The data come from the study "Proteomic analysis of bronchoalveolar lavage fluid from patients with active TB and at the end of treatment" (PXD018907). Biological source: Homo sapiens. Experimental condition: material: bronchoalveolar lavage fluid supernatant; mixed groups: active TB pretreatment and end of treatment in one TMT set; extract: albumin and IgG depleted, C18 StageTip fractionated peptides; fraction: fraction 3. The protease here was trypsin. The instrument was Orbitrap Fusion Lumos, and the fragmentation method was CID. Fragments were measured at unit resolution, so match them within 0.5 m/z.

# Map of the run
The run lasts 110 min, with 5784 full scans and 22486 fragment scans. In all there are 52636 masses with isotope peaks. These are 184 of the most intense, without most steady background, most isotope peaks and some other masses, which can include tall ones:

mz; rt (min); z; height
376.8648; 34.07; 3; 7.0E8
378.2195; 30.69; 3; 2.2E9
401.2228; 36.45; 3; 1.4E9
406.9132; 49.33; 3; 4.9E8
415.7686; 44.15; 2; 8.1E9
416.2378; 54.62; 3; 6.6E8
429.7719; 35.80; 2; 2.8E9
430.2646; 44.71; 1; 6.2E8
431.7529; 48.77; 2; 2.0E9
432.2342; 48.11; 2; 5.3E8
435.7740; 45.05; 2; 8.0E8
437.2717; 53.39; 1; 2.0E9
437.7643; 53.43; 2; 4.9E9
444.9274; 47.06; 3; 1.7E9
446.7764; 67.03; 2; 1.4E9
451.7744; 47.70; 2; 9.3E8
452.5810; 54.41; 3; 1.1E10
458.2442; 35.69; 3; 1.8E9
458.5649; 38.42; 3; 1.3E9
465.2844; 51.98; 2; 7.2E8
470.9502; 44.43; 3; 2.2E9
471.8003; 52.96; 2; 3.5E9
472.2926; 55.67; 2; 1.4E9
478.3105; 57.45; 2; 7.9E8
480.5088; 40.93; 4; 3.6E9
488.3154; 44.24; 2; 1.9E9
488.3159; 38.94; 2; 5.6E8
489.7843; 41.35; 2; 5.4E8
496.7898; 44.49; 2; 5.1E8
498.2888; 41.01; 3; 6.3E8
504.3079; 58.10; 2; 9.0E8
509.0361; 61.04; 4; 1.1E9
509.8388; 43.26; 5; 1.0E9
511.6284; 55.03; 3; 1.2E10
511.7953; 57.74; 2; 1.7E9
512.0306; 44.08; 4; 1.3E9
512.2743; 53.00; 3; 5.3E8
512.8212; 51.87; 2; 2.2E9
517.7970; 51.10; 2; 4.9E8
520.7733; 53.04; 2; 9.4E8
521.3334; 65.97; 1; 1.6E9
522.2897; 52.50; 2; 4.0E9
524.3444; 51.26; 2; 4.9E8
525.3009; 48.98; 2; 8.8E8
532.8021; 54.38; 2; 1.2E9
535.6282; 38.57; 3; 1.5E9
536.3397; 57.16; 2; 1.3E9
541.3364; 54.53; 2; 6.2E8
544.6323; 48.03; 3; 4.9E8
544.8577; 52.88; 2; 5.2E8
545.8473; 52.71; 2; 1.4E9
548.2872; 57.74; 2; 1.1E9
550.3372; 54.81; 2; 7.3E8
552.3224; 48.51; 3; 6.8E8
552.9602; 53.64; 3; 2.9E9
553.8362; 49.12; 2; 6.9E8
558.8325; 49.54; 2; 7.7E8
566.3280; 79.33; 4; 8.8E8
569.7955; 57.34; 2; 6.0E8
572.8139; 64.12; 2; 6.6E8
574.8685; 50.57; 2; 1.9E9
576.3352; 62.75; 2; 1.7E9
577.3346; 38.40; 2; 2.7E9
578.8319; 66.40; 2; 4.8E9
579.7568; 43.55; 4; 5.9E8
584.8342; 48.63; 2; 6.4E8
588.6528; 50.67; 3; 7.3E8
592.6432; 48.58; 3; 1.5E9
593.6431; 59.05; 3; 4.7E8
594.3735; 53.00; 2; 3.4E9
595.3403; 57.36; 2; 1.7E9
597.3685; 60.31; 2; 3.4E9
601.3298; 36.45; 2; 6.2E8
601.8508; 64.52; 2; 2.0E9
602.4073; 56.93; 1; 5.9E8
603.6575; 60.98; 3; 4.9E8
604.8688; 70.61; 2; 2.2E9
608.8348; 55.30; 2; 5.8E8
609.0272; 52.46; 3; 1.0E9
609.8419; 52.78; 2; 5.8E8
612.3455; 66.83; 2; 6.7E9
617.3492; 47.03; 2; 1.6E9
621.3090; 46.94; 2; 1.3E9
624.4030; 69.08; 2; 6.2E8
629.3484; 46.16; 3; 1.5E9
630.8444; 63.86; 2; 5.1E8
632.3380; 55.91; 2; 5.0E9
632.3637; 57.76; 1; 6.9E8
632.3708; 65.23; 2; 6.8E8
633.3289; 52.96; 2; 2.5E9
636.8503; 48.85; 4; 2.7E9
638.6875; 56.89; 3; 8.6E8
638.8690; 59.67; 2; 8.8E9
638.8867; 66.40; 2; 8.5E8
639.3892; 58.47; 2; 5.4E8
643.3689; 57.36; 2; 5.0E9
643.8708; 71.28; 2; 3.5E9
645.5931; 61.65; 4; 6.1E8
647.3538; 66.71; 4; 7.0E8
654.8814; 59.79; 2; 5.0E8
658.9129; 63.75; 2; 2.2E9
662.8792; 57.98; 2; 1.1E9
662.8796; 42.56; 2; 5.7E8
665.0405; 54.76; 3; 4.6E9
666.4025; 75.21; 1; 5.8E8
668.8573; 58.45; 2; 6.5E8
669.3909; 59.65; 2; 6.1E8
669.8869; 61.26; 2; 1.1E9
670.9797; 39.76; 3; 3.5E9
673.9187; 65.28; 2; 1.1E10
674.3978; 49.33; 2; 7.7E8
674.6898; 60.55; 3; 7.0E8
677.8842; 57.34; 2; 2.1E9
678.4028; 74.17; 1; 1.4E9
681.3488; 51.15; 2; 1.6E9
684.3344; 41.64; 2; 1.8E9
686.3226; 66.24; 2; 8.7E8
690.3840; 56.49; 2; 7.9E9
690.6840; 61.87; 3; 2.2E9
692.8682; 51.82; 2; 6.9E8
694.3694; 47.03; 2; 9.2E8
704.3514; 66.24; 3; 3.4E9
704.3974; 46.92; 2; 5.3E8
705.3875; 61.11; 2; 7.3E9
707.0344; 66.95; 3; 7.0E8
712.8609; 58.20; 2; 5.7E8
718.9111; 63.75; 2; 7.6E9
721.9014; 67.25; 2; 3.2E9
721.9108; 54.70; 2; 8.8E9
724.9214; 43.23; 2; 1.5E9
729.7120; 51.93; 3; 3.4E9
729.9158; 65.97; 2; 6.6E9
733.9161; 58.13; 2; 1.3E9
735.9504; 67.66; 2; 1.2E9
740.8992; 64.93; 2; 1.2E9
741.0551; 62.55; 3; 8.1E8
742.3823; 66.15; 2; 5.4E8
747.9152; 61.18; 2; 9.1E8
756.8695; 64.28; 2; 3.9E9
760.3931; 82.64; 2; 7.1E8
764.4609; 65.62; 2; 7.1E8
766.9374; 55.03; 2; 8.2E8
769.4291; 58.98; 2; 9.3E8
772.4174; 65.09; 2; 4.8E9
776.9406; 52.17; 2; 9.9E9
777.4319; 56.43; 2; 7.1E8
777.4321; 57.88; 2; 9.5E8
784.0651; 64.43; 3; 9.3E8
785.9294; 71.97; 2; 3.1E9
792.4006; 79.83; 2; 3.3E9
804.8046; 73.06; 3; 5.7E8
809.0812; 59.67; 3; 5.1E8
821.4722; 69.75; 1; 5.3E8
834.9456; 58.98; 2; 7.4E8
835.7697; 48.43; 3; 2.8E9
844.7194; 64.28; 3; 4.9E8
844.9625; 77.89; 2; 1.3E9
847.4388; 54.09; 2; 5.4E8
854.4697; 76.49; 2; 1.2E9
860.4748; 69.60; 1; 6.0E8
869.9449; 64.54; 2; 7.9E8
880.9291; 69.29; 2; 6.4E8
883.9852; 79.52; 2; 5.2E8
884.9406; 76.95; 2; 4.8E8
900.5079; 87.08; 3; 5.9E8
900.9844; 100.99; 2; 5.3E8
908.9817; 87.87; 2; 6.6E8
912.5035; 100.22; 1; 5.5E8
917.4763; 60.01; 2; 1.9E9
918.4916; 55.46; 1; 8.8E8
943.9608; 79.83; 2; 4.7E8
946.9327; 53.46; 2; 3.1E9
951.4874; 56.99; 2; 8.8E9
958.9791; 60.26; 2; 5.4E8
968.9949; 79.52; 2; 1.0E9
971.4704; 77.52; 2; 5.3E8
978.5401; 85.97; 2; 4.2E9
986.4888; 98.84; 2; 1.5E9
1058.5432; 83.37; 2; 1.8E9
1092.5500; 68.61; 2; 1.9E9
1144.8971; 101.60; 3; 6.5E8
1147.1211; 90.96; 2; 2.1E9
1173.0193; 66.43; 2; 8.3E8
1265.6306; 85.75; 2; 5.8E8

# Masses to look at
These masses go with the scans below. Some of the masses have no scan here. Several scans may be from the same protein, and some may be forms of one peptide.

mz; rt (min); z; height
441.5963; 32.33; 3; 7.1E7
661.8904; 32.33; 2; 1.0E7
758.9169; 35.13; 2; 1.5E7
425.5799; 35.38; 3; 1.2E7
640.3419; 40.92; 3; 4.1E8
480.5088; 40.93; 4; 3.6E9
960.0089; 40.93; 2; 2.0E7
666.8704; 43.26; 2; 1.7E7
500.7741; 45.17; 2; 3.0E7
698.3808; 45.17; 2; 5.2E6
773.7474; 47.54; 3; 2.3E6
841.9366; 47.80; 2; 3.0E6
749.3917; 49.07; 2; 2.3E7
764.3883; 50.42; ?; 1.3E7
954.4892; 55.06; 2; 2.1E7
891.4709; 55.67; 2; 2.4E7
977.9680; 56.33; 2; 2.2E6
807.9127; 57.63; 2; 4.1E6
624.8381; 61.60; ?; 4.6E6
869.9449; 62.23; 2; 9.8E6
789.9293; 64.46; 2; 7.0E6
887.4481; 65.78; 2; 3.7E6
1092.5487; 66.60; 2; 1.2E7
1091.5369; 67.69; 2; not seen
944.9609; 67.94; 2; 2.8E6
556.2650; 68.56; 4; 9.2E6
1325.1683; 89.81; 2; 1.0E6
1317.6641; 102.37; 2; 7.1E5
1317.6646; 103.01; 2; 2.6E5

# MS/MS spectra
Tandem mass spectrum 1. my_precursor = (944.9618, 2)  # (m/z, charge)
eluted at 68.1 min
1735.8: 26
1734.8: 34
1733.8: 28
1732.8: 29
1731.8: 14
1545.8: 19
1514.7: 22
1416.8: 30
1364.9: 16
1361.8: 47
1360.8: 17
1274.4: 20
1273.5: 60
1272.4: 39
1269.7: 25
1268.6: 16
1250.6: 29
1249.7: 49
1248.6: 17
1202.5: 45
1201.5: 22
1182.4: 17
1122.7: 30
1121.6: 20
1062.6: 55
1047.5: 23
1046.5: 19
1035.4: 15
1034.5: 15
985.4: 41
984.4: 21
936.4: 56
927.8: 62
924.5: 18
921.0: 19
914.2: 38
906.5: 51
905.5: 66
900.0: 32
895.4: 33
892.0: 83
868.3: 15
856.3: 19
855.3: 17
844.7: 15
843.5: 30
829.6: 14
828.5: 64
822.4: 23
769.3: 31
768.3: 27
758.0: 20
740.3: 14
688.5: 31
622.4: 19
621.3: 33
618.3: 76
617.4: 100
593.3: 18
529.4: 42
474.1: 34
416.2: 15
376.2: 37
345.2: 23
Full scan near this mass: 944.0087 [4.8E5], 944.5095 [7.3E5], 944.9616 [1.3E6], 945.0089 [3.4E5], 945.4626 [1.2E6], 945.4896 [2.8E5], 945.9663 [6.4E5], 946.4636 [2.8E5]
Assigned peaks: 376.2 is y1; 617.4 is y4; 688.5 is y5; 905.5 is y7; 1034.5 is y8; 1121.6 is y9; 1268.6 is y10; 345.2 is b1; 474.1 is b2; 621.3 is b3; 768.3 is b4; 855.3 is b5; 984.4 is b6; 1201.5 is b8; 1272.4 is b9; 593.3 is a3; 740.3 is a4
Possible peptides: {"(+229.16)-DEFFSEGC(+57.02)APGSK(+229.16)": 0.99}

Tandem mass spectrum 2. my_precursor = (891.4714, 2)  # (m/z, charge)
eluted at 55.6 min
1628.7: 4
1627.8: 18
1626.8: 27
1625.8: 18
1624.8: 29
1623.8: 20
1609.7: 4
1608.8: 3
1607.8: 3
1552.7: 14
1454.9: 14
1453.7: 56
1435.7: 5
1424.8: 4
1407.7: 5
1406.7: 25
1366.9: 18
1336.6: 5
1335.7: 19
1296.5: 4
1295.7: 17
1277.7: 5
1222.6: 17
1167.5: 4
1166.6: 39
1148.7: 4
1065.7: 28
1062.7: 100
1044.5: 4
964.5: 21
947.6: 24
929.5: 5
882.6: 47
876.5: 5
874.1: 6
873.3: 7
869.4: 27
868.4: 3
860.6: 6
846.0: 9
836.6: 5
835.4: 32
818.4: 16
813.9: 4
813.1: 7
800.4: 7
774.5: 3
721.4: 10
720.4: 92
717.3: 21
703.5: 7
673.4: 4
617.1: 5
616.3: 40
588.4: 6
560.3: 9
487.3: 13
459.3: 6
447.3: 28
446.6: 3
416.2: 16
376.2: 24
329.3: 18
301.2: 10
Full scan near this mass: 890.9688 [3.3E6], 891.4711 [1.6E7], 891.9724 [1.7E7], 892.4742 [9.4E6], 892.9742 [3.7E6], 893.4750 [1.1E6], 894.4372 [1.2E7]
Assigned peaks: 376.2 is y1; 447.3 is y2; 560.3 is y3; 720.4 is y4; 835.4 is y5; 964.5 is y6; 1065.7 is y7; 1166.6 is y8; 1295.7 is y9; 1366.9 is y10; 1453.7 is y11; 329.3 is b1; 416.2 is b2; 487.3 is b3; 616.3 is b4; 717.3 is b5; 818.4 is b6; 947.6 is b7; 1062.7 is b8; 1222.6 is b9; 1335.7 is b10; 1406.7 is b11; 703.5 is y4-NH3; 1148.7 is y8-H2O; 1277.7 is y9-H2O; 1435.7 is y11-H2O; 800.4 is b6-H2O; 929.5 is b7-H2O; 1044.5 is b8-H2O; 301.2 is a1; 459.3 is a3; 588.4 is a4; 882.6 is parent-H2O^2+; 617.1 is b4 iso1; 721.4 is y4 iso1; 836.6 is y5 iso1; 1167.5 is y8 iso1; 1296.5 is y9 iso1; 1336.6 is b10 iso1; 1407.7 is b11 iso1; 1454.9 is y11 iso1
Possible peptides: {"(+229.16)-VSAETTEDC(+57.02)IAK(+229.16)": 0.99}

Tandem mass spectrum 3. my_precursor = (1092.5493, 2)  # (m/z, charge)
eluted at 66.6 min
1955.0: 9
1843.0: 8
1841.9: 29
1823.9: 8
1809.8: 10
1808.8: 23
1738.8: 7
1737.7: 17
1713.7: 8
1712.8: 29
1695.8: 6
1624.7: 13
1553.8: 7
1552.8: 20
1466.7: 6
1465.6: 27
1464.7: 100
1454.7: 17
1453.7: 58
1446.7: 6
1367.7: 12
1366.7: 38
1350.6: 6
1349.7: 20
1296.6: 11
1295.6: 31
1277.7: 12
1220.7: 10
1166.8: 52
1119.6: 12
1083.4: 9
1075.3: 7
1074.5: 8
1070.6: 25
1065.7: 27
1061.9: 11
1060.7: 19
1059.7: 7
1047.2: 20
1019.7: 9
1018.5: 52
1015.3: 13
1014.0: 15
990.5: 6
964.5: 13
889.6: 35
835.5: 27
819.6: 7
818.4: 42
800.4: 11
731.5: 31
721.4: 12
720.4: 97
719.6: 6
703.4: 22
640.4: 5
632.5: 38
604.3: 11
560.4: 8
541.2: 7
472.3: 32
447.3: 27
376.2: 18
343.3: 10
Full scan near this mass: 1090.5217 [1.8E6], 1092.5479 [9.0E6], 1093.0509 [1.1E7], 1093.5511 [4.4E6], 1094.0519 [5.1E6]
Compared with scan 2, this peptide measures about 402.16 Da heavier. Shared peaks include that scan's y4, y5, y6, y7, y8, y9, y10 and y11. Shifted by that mass: that scan's b1 to 731.5 (b4 here), b2 to 818.4 (b5 here), b3 to 889.6 (b6 here), b4 to 1018.5 (b7 here), b5 to 1119.6 (b8 here).
Assigned peaks: 376.2 is y1; 447.3 is y2; 560.4 is y3; 720.4 is y4; 835.5 is y5; 964.5 is y6; 1065.7 is y7; 1166.8 is y8; 1295.6 is y9; 1366.7 is y10; 1453.7 is y11; 1552.8 is y12; 1712.8 is y13; 1841.9 is y14; 343.3 is b1; 472.3 is b2; 632.5 is b3; 731.5 is b4; 818.4 is b5; 889.6 is b6; 1018.5 is b7; 1119.6 is b8; 1220.7 is b9; 1349.7 is b10; 1464.7 is b11; 1624.7 is b12; 1737.7 is b13; 1808.8 is b14; 1277.7 is y9-H2O; 1695.8 is y13-NH3; 1823.9 is y14-H2O; 800.4 is b5-H2O; 1446.7 is b11-H2O; 604.3 is a3; 990.5 is a7; 703.4 is a4 or y4-NH3; 1083.4 is parent-H2O^2+; 721.4 is y4 iso1; 819.6 is b5 iso1; 1019.7 is b7 iso1; 1296.6 is y9 iso1; 1350.6 is b10 iso1; 1367.7 is y10 iso1; 1454.7 is y11 iso1; 1465.6 is b11 iso1; 1553.8 is y12 iso1; 1713.7 is y13 iso1; 1738.8 is b13 iso1; 1809.8 is b14 iso1; 1843.0 is y14 iso1
Possible peptides: {"(+229.16)-IEC(+57.02)VSAETTEDC(+57.02)IAK(+229.16)": 0.99}

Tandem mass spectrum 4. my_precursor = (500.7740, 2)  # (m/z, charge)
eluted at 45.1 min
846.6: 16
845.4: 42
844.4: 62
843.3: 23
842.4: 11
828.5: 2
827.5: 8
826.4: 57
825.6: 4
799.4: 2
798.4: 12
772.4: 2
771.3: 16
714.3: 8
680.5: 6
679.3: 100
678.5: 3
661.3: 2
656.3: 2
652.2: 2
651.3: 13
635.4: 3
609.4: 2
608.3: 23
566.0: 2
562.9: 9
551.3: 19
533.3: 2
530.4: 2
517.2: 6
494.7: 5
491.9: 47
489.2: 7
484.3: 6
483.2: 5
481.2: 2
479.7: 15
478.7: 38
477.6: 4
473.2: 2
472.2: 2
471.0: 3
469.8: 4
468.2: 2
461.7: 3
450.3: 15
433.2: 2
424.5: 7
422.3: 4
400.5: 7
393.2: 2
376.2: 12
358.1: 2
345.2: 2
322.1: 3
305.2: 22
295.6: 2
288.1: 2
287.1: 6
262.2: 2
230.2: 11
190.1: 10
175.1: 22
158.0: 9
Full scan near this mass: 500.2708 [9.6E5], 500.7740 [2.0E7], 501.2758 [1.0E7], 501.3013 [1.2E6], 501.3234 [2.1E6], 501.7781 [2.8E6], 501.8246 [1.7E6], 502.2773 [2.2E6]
Assigned peaks: 175.1 is y1; 322.1 is y2; 393.2 is y3; 714.3 is y6; 287.1 is b1; 608.3 is b4; 679.3 is b5; 826.4 is b6; 158.0 is y1-NH3; 305.2 is y2-NH3; 376.2 is y3-NH3; 433.2 is y4-NH3; 422.3 is a2; 798.4 is a6; 450.3 is b2 or y4; 551.3 is b3 or y5; 491.9 is parent-H2O^2+; 609.4 is b4 iso1; 680.5 is b5 iso1; 827.5 is b6 iso1
Possible peptides: {"(+229.16)-GYTGAFR": 0.98}

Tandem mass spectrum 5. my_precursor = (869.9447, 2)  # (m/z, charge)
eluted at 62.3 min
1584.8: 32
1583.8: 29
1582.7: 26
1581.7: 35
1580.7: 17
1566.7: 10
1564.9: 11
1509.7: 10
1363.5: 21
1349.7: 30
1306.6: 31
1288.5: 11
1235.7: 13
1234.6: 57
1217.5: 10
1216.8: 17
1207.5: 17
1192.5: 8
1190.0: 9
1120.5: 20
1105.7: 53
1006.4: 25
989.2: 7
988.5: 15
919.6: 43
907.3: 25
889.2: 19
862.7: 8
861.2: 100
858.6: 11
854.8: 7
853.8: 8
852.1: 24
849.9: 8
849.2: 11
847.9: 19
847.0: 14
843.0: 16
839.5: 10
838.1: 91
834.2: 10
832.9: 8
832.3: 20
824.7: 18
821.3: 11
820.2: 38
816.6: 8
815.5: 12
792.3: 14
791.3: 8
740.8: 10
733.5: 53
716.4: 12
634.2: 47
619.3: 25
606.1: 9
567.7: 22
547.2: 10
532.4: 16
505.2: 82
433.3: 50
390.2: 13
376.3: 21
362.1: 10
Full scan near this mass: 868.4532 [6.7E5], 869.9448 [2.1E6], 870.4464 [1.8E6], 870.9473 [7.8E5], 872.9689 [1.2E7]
Assigned peaks: 376.3 is y1; 433.3 is y2; 532.4 is y3; 619.3 is y4; 733.5 is y5; 919.6 is y7; 1105.7 is y8; 1234.6 is y9; 1349.7 is y10; 390.2 is b1; 505.2 is b2; 634.2 is b3; 820.2 is b4; 907.3 is b5; 1006.4 is b6; 1120.5 is b7; 1207.5 is b8; 1306.6 is b9; 1363.5 is b10; 716.4 is y5-NH3; 988.5 is b6-H2O; 1288.5 is b9-H2O; 362.1 is a1; 792.3 is a4; 861.2 is parent-H2O^2+; 821.3 is b4 iso1; 1235.7 is y9 iso1
Possible peptides: {"(+229.16)-C(+57.02)DEWSVNSVGK(+229.16)": 0.99}

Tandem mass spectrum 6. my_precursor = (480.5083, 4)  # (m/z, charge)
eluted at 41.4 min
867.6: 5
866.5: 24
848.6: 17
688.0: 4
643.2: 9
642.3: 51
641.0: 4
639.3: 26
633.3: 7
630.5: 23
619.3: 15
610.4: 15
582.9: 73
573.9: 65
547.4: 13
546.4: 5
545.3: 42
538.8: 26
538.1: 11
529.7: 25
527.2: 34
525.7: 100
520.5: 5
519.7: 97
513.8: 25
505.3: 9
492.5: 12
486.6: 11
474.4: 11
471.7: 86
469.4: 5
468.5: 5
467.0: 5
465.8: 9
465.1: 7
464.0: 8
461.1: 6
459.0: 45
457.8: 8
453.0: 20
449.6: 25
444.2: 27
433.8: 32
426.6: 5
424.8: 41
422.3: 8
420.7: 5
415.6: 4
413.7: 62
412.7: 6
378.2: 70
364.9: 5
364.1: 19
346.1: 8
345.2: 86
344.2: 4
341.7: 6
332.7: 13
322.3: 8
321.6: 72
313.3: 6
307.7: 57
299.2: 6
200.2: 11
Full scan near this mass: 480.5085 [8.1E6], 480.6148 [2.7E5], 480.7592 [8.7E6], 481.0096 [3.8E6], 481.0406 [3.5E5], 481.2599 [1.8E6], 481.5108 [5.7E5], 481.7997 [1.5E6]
Assigned peaks: 444.2 is y4; 545.3 is y5; 341.7 is y6^2+; 866.5 is y8; 433.8 is y8^2+; 547.4 is y10^2+; 582.9 is y11^2+; 639.3 is y12^2+; 505.3 is b2; 642.3 is b3; 321.6 is b3^2+; 378.2 is b4^2+; 413.7 is b5^2+; 527.2 is b7^2+; 619.3 is b9^2+; 688.0 is b10^2+; 459.0 is b10^3+; 474.4 is y9-H2O^2+; 630.5 is y12-H2O^2+; 610.4 is b9-H2O^2+; 345.2 is y3 or b1; 525.7 is y14^3+ or b12^3+; 546.4 is y5 iso1; 643.2 is b3 iso1; 867.6 is y8 iso1
Possible peptides: {"(+229.16)-DC(+57.02)HLAQVPSHTVVAR": 0.99}

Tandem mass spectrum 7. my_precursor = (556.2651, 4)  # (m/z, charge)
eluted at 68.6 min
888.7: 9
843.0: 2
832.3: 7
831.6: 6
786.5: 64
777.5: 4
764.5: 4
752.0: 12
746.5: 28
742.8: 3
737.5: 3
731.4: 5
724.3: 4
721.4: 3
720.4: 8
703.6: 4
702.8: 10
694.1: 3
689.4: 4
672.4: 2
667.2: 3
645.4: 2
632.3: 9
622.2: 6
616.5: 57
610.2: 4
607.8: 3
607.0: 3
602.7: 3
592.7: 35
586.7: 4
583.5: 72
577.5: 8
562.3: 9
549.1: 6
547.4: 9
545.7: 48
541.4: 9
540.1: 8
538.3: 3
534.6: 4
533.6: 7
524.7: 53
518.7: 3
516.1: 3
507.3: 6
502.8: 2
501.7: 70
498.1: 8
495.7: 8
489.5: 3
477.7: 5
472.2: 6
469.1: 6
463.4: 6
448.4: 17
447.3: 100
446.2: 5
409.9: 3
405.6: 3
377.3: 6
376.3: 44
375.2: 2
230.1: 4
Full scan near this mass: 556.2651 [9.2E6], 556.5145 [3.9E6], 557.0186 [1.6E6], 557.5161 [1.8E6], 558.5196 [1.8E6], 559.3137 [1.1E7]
Compared with scan 3, the neutral mass is about 37.95 Da heavier. The peaks in common include scan 3's b2, b3, b4, y1, y2 and y4.
Assigned peaks: 376.3 is y1; 447.3 is y2; 720.4 is y4; 501.7 is y6^2+; 702.8 is y10^2+; 746.5 is y11^2+; 472.2 is b2; 632.3 is b3; 731.4 is b4; 752.0 is b11^2+; 888.7 is b13^2+; 377.3 is y1 iso1; 448.4 is y2 iso1; 721.4 is y4 iso1
Possible peptides: {"(+229.16)-IEC(+57.02)VSAETTEDC(+57.02)IAK(+229.16) + a calcium ion in place of two protons (+37.947 Da) (site open)": 0.90}

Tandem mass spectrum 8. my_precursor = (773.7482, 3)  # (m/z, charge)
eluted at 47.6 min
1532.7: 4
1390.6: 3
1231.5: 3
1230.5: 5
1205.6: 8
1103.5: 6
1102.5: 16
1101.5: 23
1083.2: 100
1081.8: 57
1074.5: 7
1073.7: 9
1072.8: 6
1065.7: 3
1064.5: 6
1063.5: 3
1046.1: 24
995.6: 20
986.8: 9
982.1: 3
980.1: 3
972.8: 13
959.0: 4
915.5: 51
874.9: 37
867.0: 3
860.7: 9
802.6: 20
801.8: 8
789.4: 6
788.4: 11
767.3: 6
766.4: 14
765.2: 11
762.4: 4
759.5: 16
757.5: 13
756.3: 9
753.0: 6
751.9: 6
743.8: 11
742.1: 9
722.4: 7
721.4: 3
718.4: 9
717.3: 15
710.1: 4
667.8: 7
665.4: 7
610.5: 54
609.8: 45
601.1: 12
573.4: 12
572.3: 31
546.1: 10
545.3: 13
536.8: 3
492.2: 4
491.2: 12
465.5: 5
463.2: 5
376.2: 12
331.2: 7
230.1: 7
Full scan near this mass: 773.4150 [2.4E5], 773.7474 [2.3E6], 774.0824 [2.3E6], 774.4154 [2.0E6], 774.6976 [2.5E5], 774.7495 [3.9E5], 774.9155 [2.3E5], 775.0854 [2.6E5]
Assigned peaks: 376.2 is y1; 572.3 is y3; 465.5 is y4^2+; 545.3 is y5^2+; 609.8 is y6^2+; 766.4 is y9^2+; 801.8 is y10^2+; 610.5 is y12^3+; 331.2 is b1; 491.2 is b2; 717.3 is b4; 788.4 is b5; 1101.5 is b8; 1230.5 is b9; 1390.6 is b10; 874.9 is b11^2+; 972.8 is b13^2+; 757.5 is y9-H2O^2+; 463.2 is a2; 492.2 is b2 iso1; 573.4 is y3 iso1; 718.4 is b4 iso1; 789.4 is b5 iso1; 1102.5 is b8 iso1; 1231.5 is b9 iso1
Possible peptides: {"(+229.16)-TC(+57.02)PEAPTDEC(+57.02)K(+229.16)PVK(+229.16)": 0.99}

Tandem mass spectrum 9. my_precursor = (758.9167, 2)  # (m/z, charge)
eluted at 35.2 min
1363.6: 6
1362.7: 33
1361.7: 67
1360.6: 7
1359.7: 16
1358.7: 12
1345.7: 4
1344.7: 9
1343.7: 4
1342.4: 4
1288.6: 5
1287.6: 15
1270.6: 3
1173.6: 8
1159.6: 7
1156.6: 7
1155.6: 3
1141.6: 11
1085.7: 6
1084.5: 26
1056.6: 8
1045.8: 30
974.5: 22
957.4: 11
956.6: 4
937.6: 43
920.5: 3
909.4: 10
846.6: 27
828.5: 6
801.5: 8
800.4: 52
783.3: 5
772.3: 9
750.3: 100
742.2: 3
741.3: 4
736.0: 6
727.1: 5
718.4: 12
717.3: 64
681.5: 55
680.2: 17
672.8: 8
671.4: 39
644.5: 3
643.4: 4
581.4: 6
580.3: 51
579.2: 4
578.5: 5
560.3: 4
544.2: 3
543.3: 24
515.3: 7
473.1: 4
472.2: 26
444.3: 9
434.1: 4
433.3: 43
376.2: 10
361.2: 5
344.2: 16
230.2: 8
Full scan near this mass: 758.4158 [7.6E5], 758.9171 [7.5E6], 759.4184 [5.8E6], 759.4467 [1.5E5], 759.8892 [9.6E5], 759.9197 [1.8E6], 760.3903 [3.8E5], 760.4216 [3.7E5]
Assigned peaks: 376.2 is y1; 433.3 is y2; 580.3 is y3; 717.3 is y4; 846.6 is y5; 974.5 is y6; 1045.8 is y7; 1173.6 is y8; 344.2 is b1; 472.2 is b2; 543.3 is b3; 671.4 is b4; 800.4 is b5; 937.6 is b6; 1084.5 is b7; 1141.6 is b8; 828.5 is y5-H2O; 956.6 is y6-H2O; 957.4 is y6-NH3; 1155.6 is y8-H2O; 1156.6 is y8-NH3; 783.3 is b5-NH3; 920.5 is b6-NH3; 444.3 is a2; 515.3 is a3; 643.4 is a4; 1056.6 is a7; 750.3 is parent-H2O^2+; 434.1 is y2 iso1; 473.1 is b2 iso1; 544.2 is b3 iso1; 581.4 is y3 iso1; 718.4 is y4 iso1; 801.5 is b5 iso1; 1085.7 is b7 iso1
Possible peptides: {"(+229.16)-NQAQEHFGK(+229.16)": 0.99}

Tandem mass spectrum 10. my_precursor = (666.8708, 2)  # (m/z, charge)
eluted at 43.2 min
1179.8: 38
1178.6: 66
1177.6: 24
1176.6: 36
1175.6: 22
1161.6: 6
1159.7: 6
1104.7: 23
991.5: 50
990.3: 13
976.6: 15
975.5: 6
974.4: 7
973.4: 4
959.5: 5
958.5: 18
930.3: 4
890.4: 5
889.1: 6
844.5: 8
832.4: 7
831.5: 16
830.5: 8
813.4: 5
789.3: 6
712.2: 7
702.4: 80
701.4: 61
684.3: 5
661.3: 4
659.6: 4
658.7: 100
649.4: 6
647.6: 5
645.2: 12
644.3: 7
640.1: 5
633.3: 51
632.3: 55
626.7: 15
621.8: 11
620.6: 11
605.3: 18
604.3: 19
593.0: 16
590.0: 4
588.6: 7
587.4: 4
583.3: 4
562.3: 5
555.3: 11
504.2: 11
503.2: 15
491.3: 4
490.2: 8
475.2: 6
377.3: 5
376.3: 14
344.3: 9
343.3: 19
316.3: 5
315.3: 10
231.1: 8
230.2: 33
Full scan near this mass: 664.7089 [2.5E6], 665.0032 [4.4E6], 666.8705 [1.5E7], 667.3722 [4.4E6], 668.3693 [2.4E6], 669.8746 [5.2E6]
Assigned peaks: 376.3 is y1; 490.2 is y2; 701.4 is y4; 830.5 is y5; 990.3 is y6; 343.3 is b1; 503.2 is b2; 632.3 is b3; 684.3 is y4-NH3; 813.4 is y5-NH3; 973.4 is y6-NH3; 315.3 is a1; 475.2 is a2; 604.3 is y3 or a3; 658.7 is parent-NH3^2+; 377.3 is y1 iso1
Possible peptides: {"(+229.16)-LC(+57.02)EPNNK(+229.16)": 0.99}

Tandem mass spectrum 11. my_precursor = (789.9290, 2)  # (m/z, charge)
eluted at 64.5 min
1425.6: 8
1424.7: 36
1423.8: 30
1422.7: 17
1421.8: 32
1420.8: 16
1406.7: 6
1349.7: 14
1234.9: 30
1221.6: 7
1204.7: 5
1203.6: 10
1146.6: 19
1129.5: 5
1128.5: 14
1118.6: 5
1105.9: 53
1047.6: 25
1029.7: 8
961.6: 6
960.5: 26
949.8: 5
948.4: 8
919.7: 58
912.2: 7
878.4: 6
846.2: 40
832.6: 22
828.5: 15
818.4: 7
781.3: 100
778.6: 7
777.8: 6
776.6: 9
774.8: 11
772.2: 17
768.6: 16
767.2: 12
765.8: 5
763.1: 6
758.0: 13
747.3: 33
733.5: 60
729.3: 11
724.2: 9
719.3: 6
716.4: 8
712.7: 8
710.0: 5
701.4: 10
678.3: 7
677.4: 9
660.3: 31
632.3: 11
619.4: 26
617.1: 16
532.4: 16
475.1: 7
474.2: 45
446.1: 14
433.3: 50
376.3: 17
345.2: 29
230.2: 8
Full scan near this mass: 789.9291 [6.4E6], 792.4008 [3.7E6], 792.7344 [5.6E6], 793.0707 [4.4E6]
Relative to scan 5, the neutral mass is about 160.03 Da lighter. Shared peaks include that scan's y1, y2, y3, y4, y5 and y7. Moved by the same mass: that scan's b2 to 345.2 (b1 here), b3 to 474.2 (b2 here), b4 to 660.3 (b3 here), b5 to 747.3 (b4 here), b7 to 960.5 (b6 here).
Assigned peaks: 376.3 is y1; 433.3 is y2; 532.4 is y3; 619.4 is y4; 733.5 is y5; 832.6 is y6; 919.7 is y7; 345.2 is b1; 474.2 is b2; 660.3 is b3; 747.3 is b4; 960.5 is b6; 1047.6 is b7; 1146.6 is b8; 1203.6 is b9; 716.4 is y5-NH3; 729.3 is b4-H2O; 828.5 is b5-H2O; 1128.5 is b8-H2O; 446.1 is a2; 632.3 is a3; 719.3 is a4; 818.4 is a5; 1118.6 is a8; 781.3 is parent-H2O^2+; 475.1 is b2 iso1; 961.6 is b6 iso1; 1204.7 is b9 iso1
Possible peptides: {"(+229.16)-DEWSVNSVGK(+229.16)": 0.99}

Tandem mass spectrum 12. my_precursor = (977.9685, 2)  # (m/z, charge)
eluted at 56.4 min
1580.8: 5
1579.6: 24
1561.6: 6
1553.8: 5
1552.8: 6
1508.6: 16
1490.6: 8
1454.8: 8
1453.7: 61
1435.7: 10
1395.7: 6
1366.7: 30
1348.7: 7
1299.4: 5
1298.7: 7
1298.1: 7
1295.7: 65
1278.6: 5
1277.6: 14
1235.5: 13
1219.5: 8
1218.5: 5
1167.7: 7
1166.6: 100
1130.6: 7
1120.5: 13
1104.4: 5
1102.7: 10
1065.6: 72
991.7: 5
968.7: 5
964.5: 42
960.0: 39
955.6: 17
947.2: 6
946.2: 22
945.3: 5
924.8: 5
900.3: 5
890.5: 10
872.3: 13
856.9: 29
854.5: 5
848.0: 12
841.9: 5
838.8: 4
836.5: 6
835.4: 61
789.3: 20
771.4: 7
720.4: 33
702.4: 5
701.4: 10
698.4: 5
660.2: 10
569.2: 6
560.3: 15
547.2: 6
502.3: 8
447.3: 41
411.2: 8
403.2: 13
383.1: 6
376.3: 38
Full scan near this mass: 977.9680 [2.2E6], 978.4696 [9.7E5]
Relative to scan 3, this peptide measures about 229.16 Da lighter. The peaks in common include scan 3's y5, y6, y7, y8, y9, y10, y11 and y12. Shifted by that mass: scan 3's b3 to 403.2, b4 to 502.3, b6 to 660.2, b7 to 789.3, b8 to 890.5.
Assigned peaks: 376.3 is y1; 447.3 is y2; 560.3 is y3; 720.4 is y4; 835.4 is y5; 964.5 is y6; 1065.6 is y7; 1166.6 is y8; 1295.7 is y9; 1366.7 is y10; 1453.7 is y11; 1552.8 is y12; 856.9 is y13^2+; 403.2 is b3; 502.3 is b4; 660.2 is b6; 789.3 is b7; 890.5 is b8; 1120.5 is b10; 1235.5 is b11; 1395.7 is b12; 1508.6 is b13; 1579.6 is b14; 1277.6 is y9-H2O; 1348.7 is y10-H2O; 1435.7 is y11-H2O; 848.0 is y13-H2O^2+; 771.4 is b7-H2O; 872.3 is b8-H2O; 1218.5 is b11-NH3; 1490.6 is b13-H2O; 1561.6 is b14-H2O; 836.5 is y5 iso1; 1167.7 is y8 iso1; 1454.8 is y11 iso1; 1553.8 is y12 iso1; 1580.8 is b14 iso1
Possible peptides: {"IEC(+57.02)VSAETTEDC(+57.02)IAK(+229.16)": 0.99}

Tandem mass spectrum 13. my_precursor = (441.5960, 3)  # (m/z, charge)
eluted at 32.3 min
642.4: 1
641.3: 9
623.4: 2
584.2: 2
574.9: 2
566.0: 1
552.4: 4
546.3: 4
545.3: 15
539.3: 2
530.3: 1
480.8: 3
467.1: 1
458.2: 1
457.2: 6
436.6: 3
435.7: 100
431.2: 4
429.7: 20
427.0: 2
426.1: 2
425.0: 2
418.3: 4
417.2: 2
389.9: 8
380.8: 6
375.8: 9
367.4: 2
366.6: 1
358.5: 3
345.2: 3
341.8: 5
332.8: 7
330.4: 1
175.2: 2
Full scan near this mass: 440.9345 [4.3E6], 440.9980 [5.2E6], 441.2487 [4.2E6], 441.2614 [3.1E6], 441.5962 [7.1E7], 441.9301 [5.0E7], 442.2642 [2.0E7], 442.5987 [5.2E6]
Relative to scan 6, the neutral mass is about 596.24 Da lighter. Recurring here: that scan's y5 and y6^2+. Shifted by that mass, divided by the ion's charge: that scan's b10^2+ to 389.9 (b5^2+ here).
Assigned peaks: 345.2 is y3; 545.3 is y5; 341.8 is y6^2+; 457.2 is b2; 641.3 is b4; 389.9 is b5^2+; 574.9 is b9^2+; 380.8 is b5-H2O^2+; 431.2 is b6-H2O^2+; 480.8 is b7-H2O^2+; 435.7 is parent-H2O^3+; 458.2 is b2 iso1; 546.3 is y5 iso1; 642.4 is b4 iso1
Possible peptides: {"(+229.16)-QVPSHTVVAR": 0.99}

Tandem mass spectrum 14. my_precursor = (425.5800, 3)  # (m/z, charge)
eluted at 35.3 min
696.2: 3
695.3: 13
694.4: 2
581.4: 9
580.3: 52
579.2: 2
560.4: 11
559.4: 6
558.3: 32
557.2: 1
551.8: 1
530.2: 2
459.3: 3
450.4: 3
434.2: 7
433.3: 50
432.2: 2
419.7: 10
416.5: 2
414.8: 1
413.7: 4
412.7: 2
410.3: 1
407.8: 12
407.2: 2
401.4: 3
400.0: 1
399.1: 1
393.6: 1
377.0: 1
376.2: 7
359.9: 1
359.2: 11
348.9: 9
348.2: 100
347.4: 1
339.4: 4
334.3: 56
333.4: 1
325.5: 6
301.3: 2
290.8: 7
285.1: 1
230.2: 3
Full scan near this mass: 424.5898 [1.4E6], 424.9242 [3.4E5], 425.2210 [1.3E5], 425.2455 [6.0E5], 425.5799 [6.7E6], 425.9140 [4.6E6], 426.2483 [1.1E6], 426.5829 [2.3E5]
Against scan 9, the neutral mass is about 242.10 Da lighter. Recurring here: that scan's y1, y2 and y3. Moved by the same mass: scan 9's b5 to 558.3 (b3 here), b6 to 695.3 (b4 here).
Assigned peaks: 376.2 is y1; 433.3 is y2; 580.3 is y3; 290.8 is y3^2+; 558.3 is b3; 695.3 is b4; 348.2 is b4^2+; 450.4 is b6^2+; 359.2 is y4^2+ or y1-NH3; 419.7 is parent-H2O^3+; 377.0 is y1 iso1; 434.2 is y2 iso1; 559.4 is b3 iso1; 581.4 is y3 iso1; 696.2 is b4 iso1
Possible peptides: {"(+229.16)-AQEHFGK(+229.16)": 0.99}

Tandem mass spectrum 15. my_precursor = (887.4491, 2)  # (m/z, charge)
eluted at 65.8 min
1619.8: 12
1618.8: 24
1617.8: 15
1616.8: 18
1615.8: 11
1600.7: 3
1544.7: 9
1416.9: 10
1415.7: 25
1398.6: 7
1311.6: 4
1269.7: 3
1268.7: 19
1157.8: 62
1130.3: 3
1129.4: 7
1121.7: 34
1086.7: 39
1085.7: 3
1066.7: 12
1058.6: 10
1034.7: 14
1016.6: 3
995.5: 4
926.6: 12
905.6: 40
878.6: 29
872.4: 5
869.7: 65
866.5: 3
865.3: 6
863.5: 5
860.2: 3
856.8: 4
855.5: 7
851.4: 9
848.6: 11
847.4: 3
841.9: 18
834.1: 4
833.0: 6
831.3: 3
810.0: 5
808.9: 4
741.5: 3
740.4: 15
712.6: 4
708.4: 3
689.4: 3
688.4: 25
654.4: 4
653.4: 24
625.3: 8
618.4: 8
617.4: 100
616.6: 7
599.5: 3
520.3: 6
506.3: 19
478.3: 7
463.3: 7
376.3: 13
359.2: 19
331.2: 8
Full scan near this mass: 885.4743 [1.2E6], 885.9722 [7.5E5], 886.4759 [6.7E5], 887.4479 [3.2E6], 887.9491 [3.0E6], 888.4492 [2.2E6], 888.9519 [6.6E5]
Against scan 1, this peptide measures about 115.03 Da lighter. Recurring here: that scan's y1, y4, y5, y7, y8, y9 and y10. Moved by the same mass: that scan's b2 to 359.2 (b1 here), b3 to 506.3 (b2 here), b4 to 653.4 (b3 here), b5 to 740.4 (b4 here), b6 to 869.7 (b5 here).
Assigned peaks: 376.3 is y1; 463.3 is y2; 520.3 is y3; 617.4 is y4; 688.4 is y5; 848.6 is y6; 905.6 is y7; 1034.7 is y8; 1121.7 is y9; 1268.7 is y10; 1415.7 is y11; 708.4 is y11^2+; 359.2 is b1; 506.3 is b2; 653.4 is b3; 740.4 is b4; 869.7 is b5; 926.6 is b6; 1086.7 is b7; 1157.8 is b8; 1311.6 is b10; 1398.6 is b11; 599.5 is y4-H2O; 1016.6 is y8-H2O; 851.4 is b5-H2O; 331.2 is a1; 478.3 is a2; 625.3 is a3; 712.6 is a4; 1058.6 is a7; 878.6 is parent-H2O^2+; 618.4 is y4 iso1; 654.4 is b3 iso1; 689.4 is y5 iso1; 741.5 is b4 iso1; 1269.7 is y10 iso1; 1416.9 is y11 iso1
Possible peptides: {"(+229.16)-EFFSEGC(+57.02)APGSK(+229.16)": 0.99}

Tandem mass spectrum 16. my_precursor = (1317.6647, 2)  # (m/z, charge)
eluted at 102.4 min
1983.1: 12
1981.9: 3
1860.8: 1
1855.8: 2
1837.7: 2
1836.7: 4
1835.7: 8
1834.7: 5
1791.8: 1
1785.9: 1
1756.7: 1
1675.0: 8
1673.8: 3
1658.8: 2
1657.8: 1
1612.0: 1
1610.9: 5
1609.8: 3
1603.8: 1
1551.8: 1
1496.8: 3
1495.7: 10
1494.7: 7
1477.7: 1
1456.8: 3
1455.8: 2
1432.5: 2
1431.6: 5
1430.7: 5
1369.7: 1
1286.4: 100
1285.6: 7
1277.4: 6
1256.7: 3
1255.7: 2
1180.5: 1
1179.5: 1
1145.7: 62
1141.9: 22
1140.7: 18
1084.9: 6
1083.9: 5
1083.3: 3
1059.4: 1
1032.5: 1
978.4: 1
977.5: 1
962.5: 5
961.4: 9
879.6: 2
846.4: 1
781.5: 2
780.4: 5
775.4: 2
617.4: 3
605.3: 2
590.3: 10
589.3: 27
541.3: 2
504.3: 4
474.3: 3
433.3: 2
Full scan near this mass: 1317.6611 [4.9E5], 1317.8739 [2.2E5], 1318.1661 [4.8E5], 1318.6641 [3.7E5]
Assigned peaks: 433.3 is y2; 504.3 is y3; 617.4 is y4; 780.4 is y5; 879.6 is y6; 1140.7 is y9; 1255.7 is y10; 1673.8 is y14; 474.3 is b2; 589.3 is b3; 961.4 is b7; 1032.5 is b8; 1179.5 is b9; 1494.7 is b12; 590.3 is b3 iso1; 781.5 is y5 iso1; 962.5 is b7 iso1; 1180.5 is b9 iso1
Possible peptides: {"(+229.16)-IMN(+0.98)GEADAM(+15.99)SLDGGFVYIAGK(+229.16)": 0.98}

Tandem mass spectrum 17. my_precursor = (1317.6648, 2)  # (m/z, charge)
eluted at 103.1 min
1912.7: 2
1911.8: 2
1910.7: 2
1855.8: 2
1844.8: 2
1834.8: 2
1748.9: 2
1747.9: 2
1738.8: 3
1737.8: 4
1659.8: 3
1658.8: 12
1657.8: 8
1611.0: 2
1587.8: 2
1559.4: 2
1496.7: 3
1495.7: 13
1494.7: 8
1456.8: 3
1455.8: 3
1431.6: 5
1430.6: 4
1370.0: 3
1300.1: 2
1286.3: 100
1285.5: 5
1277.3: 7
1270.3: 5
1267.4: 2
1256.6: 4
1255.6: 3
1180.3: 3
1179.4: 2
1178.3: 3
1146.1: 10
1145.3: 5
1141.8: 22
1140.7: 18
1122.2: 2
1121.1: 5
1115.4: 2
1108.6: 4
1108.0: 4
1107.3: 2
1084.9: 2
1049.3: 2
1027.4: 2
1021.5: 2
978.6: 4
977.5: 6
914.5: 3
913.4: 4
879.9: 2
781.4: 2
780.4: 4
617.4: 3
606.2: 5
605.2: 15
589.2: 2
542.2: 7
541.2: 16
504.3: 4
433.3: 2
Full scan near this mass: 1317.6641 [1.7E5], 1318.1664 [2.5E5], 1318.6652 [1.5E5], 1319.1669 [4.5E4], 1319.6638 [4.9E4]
The same precursor as scan 16. A modification may sit on another residue here, which would move the fragments between the two sites. Shared peaks include that scan's b12, y2, y3, y4, y5, y9 and y10.
Assigned peaks: 433.3 is y2; 504.3 is y3; 617.4 is y4; 780.4 is y5; 1140.7 is y9; 1255.6 is y10; 1455.8 is y12; 1657.8 is y14; 605.2 is b3; 977.5 is b7; 1494.7 is b12; 1737.8 is b15-H2O; 606.2 is b3 iso1; 781.4 is y5 iso1; 978.6 is b7 iso1
Possible peptides: {"(+229.16)-IM(+15.99)N(+0.98)GEADAMSLDGGFVYIAGK(+229.16)": 0.85, "none of these": 0.15}

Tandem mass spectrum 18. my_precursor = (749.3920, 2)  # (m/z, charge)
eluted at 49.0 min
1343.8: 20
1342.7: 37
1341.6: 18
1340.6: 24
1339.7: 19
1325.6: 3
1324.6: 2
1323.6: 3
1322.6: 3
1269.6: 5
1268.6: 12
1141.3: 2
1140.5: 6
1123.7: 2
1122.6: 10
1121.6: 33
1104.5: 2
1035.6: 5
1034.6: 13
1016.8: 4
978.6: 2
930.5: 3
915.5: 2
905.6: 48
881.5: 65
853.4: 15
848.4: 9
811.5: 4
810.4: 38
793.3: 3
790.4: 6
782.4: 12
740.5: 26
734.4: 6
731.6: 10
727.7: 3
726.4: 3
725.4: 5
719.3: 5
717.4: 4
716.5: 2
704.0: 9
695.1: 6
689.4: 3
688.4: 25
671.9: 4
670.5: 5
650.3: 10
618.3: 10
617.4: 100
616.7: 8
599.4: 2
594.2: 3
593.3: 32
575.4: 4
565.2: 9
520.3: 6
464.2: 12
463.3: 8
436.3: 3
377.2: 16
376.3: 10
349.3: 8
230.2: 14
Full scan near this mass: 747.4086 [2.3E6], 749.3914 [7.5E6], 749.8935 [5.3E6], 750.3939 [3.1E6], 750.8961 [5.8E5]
Against scan 15, this peptide measures about 276.11 Da lighter. Recurring here: scan 15's y2, y3, y4, y5, y6, y7, y8 and y9. Moved by the same mass: scan 15's b3 to 377.2 (b1 here), b4 to 464.2 (b2 here), b5 to 593.3 (b3 here), b6 to 650.3 (b4 here), b7 to 810.4 (b5 here).
Assigned peaks: 376.3 is y1; 463.3 is y2; 520.3 is y3; 617.4 is y4; 688.4 is y5; 848.4 is y6; 905.6 is y7; 1034.6 is y8; 1121.6 is y9; 377.2 is b1; 464.2 is b2; 593.3 is b3; 650.3 is b4; 810.4 is b5; 881.5 is b6; 599.4 is y4-H2O; 670.5 is y5-H2O; 575.4 is b3-H2O; 793.3 is b5-NH3; 349.3 is a1; 436.3 is a2; 565.2 is a3; 782.4 is a5; 853.4 is a6; 740.5 is parent-H2O^2+; 594.2 is b3 iso1; 618.3 is y4 iso1; 689.4 is y5 iso1; 811.5 is b5 iso1; 1122.6 is y9 iso1
Possible peptides: {"(+229.16)-FSEGC(+57.02)APGSK(+229.16)": 0.99}

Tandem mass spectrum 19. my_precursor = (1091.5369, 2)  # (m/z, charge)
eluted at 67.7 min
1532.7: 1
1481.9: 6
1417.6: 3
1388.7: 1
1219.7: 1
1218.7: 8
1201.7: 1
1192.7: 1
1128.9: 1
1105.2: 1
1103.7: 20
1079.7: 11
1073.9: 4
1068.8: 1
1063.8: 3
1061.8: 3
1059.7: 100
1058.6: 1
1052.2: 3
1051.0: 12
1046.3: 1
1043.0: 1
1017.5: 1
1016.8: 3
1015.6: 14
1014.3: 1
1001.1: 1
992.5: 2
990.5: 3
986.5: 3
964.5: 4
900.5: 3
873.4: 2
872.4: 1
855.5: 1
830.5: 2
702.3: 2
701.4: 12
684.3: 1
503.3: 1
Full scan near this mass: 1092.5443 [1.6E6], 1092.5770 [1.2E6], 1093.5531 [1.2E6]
Against scan 10, the neutral mass is about 849.33 Da heavier. The peaks in common include that scan's y4, y5 and y6. Shifted by that mass: that scan's b1 to 1192.7 (b9 here), b3 to 1481.9 (b11 here).
Assigned peaks: 701.4 is y4; 830.5 is y5; 990.5 is y6; 1103.7 is y7; 1218.7 is y8; 964.5 is b7; 1079.7 is b8; 1192.7 is b9; 1481.9 is b11; 702.3 is y4 iso1; 1219.7 is y8 iso1
Possible peptides: {"(+229.16)-LC(+57.02)M(+15.99)GSGLN(+0.98)LC(+57.02)EPNNK(+229.16)": 0.99}

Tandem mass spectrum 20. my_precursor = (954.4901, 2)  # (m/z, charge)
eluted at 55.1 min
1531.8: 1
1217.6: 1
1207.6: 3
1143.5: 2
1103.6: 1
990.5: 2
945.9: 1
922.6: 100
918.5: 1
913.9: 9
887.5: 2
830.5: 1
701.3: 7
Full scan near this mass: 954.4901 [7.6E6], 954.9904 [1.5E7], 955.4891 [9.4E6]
Relative to scan 19, the neutral mass is about 274.09 Da lighter. Recurring here: scan 19's y4, y5 and y6. Shifted by that mass: scan 19's b9 to 918.5 (b7 here), b11 to 1207.6 (b9 here).
Assigned peaks: 701.3 is y4; 830.5 is y5; 990.5 is y6; 1217.6 is y8; 1531.8 is y12; 918.5 is b7; 1207.6 is b9
Possible peptides: {"(+229.16)-M(+15.99)GSGLNLC(+57.02)EPNNK(+229.16)": 0.90}

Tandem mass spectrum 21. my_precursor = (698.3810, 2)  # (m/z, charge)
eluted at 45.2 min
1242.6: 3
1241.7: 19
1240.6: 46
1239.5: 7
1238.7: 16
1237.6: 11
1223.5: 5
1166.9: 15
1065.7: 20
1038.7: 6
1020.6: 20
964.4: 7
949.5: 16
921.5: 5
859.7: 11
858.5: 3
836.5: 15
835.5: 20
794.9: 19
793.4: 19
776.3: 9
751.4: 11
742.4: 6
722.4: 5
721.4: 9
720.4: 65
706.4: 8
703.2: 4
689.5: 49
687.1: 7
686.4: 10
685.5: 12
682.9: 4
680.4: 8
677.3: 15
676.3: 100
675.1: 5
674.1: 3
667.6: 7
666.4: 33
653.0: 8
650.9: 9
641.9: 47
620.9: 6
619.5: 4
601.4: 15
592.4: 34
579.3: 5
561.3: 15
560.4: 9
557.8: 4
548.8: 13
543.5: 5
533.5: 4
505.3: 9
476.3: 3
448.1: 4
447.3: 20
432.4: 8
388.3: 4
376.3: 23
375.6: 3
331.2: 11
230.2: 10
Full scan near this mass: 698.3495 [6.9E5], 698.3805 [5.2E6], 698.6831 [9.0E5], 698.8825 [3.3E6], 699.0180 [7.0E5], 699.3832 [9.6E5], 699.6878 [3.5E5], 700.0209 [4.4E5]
Relative to scan 2, the neutral mass is about 386.18 Da lighter. Recurring here: that scan's y1, y2, y3, y4, y5, y6 and y7. Moved by the same mass: scan 2's b5 to 331.2 (b1 here), b6 to 432.4 (b2 here), b7 to 561.3 (b3 here), b8 to 676.3 (b4 here), b10 to 949.5 (b6 here).
Assigned peaks: 376.3 is y1; 447.3 is y2; 560.4 is y3; 720.4 is y4; 835.5 is y5; 964.4 is y6; 1065.7 is y7; 331.2 is b1; 432.4 is b2; 561.3 is b3; 676.3 is b4; 949.5 is b6; 1020.6 is b7; 921.5 is a6; 689.5 is parent-H2O^2+; 448.1 is y2 iso1; 677.3 is b4 iso1; 721.4 is y4 iso1
Possible peptides: {"(+229.16)-TTEDC(+57.02)IAK(+229.16)": 0.99}

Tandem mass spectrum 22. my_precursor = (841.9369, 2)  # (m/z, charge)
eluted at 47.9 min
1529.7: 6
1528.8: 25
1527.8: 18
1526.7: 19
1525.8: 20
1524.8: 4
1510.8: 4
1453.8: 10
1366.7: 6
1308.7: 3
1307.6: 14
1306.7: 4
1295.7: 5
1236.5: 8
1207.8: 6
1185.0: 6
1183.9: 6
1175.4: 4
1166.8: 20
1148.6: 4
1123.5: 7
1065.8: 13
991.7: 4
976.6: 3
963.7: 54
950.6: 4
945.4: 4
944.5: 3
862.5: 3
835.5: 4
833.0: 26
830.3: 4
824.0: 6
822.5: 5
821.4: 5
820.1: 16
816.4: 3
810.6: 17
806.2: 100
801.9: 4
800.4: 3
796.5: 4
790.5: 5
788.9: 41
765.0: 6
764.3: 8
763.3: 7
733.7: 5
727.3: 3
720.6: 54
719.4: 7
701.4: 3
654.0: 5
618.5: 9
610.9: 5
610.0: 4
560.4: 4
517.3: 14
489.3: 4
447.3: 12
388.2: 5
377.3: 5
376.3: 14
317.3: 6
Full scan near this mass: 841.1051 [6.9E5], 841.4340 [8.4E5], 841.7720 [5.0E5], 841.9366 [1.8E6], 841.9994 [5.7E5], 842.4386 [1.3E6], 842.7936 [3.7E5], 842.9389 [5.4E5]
Compared with scan 2, this peptide measures about 99.07 Da lighter. Shared peaks include scan 2's y1, y2, y3, y4, y5, y9 and y10. Shifted by that mass: that scan's b2 to 317.3 (b1 here), b3 to 388.2 (b2 here), b4 to 517.3 (b3 here), b5 to 618.5 (b4 here), b6 to 719.4 (b5 here).
Assigned peaks: 376.3 is y1; 447.3 is y2; 560.4 is y3; 720.6 is y4; 835.5 is y5; 1295.7 is y9; 1366.7 is y10; 317.3 is b1; 388.2 is b2; 517.3 is b3; 618.5 is b4; 719.4 is b5; 1123.5 is b8; 1236.5 is b9; 1307.6 is b10; 1148.6 is y8-H2O; 701.4 is b5-H2O; 945.4 is b7-H2O; 489.3 is a3; 833.0 is parent-H2O^2+; 377.3 is y1 iso1; 1308.7 is b10 iso1
Possible peptides: {"(+229.16)-SAETTEDC(+57.02)IAK(+229.16)": 0.99}

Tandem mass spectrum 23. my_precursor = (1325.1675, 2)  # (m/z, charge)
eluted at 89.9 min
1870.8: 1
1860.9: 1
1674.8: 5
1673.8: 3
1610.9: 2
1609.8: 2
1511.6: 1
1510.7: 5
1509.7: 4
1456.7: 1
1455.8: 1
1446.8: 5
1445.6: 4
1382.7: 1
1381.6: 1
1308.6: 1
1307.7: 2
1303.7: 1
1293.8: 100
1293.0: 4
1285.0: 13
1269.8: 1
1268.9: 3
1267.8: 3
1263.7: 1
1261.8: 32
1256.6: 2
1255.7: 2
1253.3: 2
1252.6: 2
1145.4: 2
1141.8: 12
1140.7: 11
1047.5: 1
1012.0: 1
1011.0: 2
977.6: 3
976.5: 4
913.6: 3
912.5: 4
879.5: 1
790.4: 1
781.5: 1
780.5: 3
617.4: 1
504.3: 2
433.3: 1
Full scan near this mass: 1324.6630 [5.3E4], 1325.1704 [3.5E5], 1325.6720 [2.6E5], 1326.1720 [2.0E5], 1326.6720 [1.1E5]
Against scan 17, the neutral mass is about 15.01 Da heavier. Recurring here: that scan's y2, y3, y4, y5 and y9. Shifted by that mass: scan 17's b12 to 1509.7.
Assigned peaks: 433.3 is y2; 504.3 is y3; 617.4 is y4; 780.5 is y5; 1140.7 is y9; 1673.8 is y14; 790.4 is b5; 976.5 is b7; 1047.5 is b8; 1509.7 is b12; 781.5 is y5 iso1; 977.6 is b7 iso1
Possible peptides: {"(+229.16)-IM(+15.99)NGEADAM(+15.99)SLDGGFVYIAGK(+229.16)": 0.90}

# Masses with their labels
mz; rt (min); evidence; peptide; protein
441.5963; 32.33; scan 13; (+229.16)-QVPSHTVVAR; TF
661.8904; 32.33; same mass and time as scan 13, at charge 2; (+229.16)-QVPSHTVVAR; TF
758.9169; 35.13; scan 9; (+229.16)-NQAQEHFGK(+229.16); TF
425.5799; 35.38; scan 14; (+229.16)-AQEHFGK(+229.16); TF
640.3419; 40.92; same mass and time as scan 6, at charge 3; (+229.16)-DC(+57.02)HLAQVPSHTVVAR; TF
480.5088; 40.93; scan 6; (+229.16)-DC(+57.02)HLAQVPSHTVVAR; TF
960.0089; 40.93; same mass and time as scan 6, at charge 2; (+229.16)-DC(+57.02)HLAQVPSHTVVAR; TF
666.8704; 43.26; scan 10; (+229.16)-LC(+57.02)EPNNK(+229.16); TF
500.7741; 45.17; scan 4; (+229.16)-GYTGAFR; TF (or a close relative)
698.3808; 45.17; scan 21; (+229.16)-TTEDC(+57.02)IAK(+229.16); TF
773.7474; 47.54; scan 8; (+229.16)-TC(+57.02)PEAPTDEC(+57.02)K(+229.16)PVK(+229.16); TF
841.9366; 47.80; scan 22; (+229.16)-SAETTEDC(+57.02)IAK(+229.16); TF
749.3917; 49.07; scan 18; (+229.16)-FSEGC(+57.02)APGSK(+229.16); TF
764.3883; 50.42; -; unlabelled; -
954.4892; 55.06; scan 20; (+229.16)-M(+15.99)GSGLNLC(+57.02)EPNNK(+229.16); TF
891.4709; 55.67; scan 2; (+229.16)-VSAETTEDC(+57.02)IAK(+229.16); TF
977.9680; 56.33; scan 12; IEC(+57.02)VSAETTEDC(+57.02)IAK(+229.16); TF
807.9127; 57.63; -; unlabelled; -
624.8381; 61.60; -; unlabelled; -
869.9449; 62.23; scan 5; (+229.16)-C(+57.02)DEWSVNSVGK(+229.16); TF
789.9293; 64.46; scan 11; (+229.16)-DEWSVNSVGK(+229.16); TF
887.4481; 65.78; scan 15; (+229.16)-EFFSEGC(+57.02)APGSK(+229.16); TF
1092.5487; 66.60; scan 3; (+229.16)-IEC(+57.02)VSAETTEDC(+57.02)IAK(+229.16); TF
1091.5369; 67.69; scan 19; (+229.16)-LC(+57.02)M(+15.99)GSGLN(+0.98)LC(+57.02)EPNNK(+229.16); TF
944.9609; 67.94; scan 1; (+229.16)-DEFFSEGC(+57.02)APGSK(+229.16); TF
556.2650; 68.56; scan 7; (+229.16)-IEC(+57.02)VSAETTEDC(+57.02)IAK(+229.16) plus a calcium ion in place of two protons (+37.947 Da), site not determined; TF
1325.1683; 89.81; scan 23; (+229.16)-IM(+15.99)NGEADAM(+15.99)SLDGGFVYIAGK(+229.16); TF
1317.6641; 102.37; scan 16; (+229.16)-IMN(+0.98)GEADAM(+15.99)SLDGGFVYIAGK(+229.16); TF
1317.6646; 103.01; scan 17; (+229.16)-IM(+15.99)N(+0.98)GEADAMSLDGGFVYIAGK(+229.16); TF

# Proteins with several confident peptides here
- Scans 1, 2, 3, 4, 5, 6, 7, 8, 9, 10, 11, 12, 13, 14, 15, 16, 17, 18, 19, 20, 21, 22 and 23: 19 peptides of Serotransferrin (TF, P02787). These scans cover residues 259-273, 287-295, 349-362, 374-420, 496-508, 516-530 and 535-541 of its 698 residues. 1 of the peptides could also come from a close relative.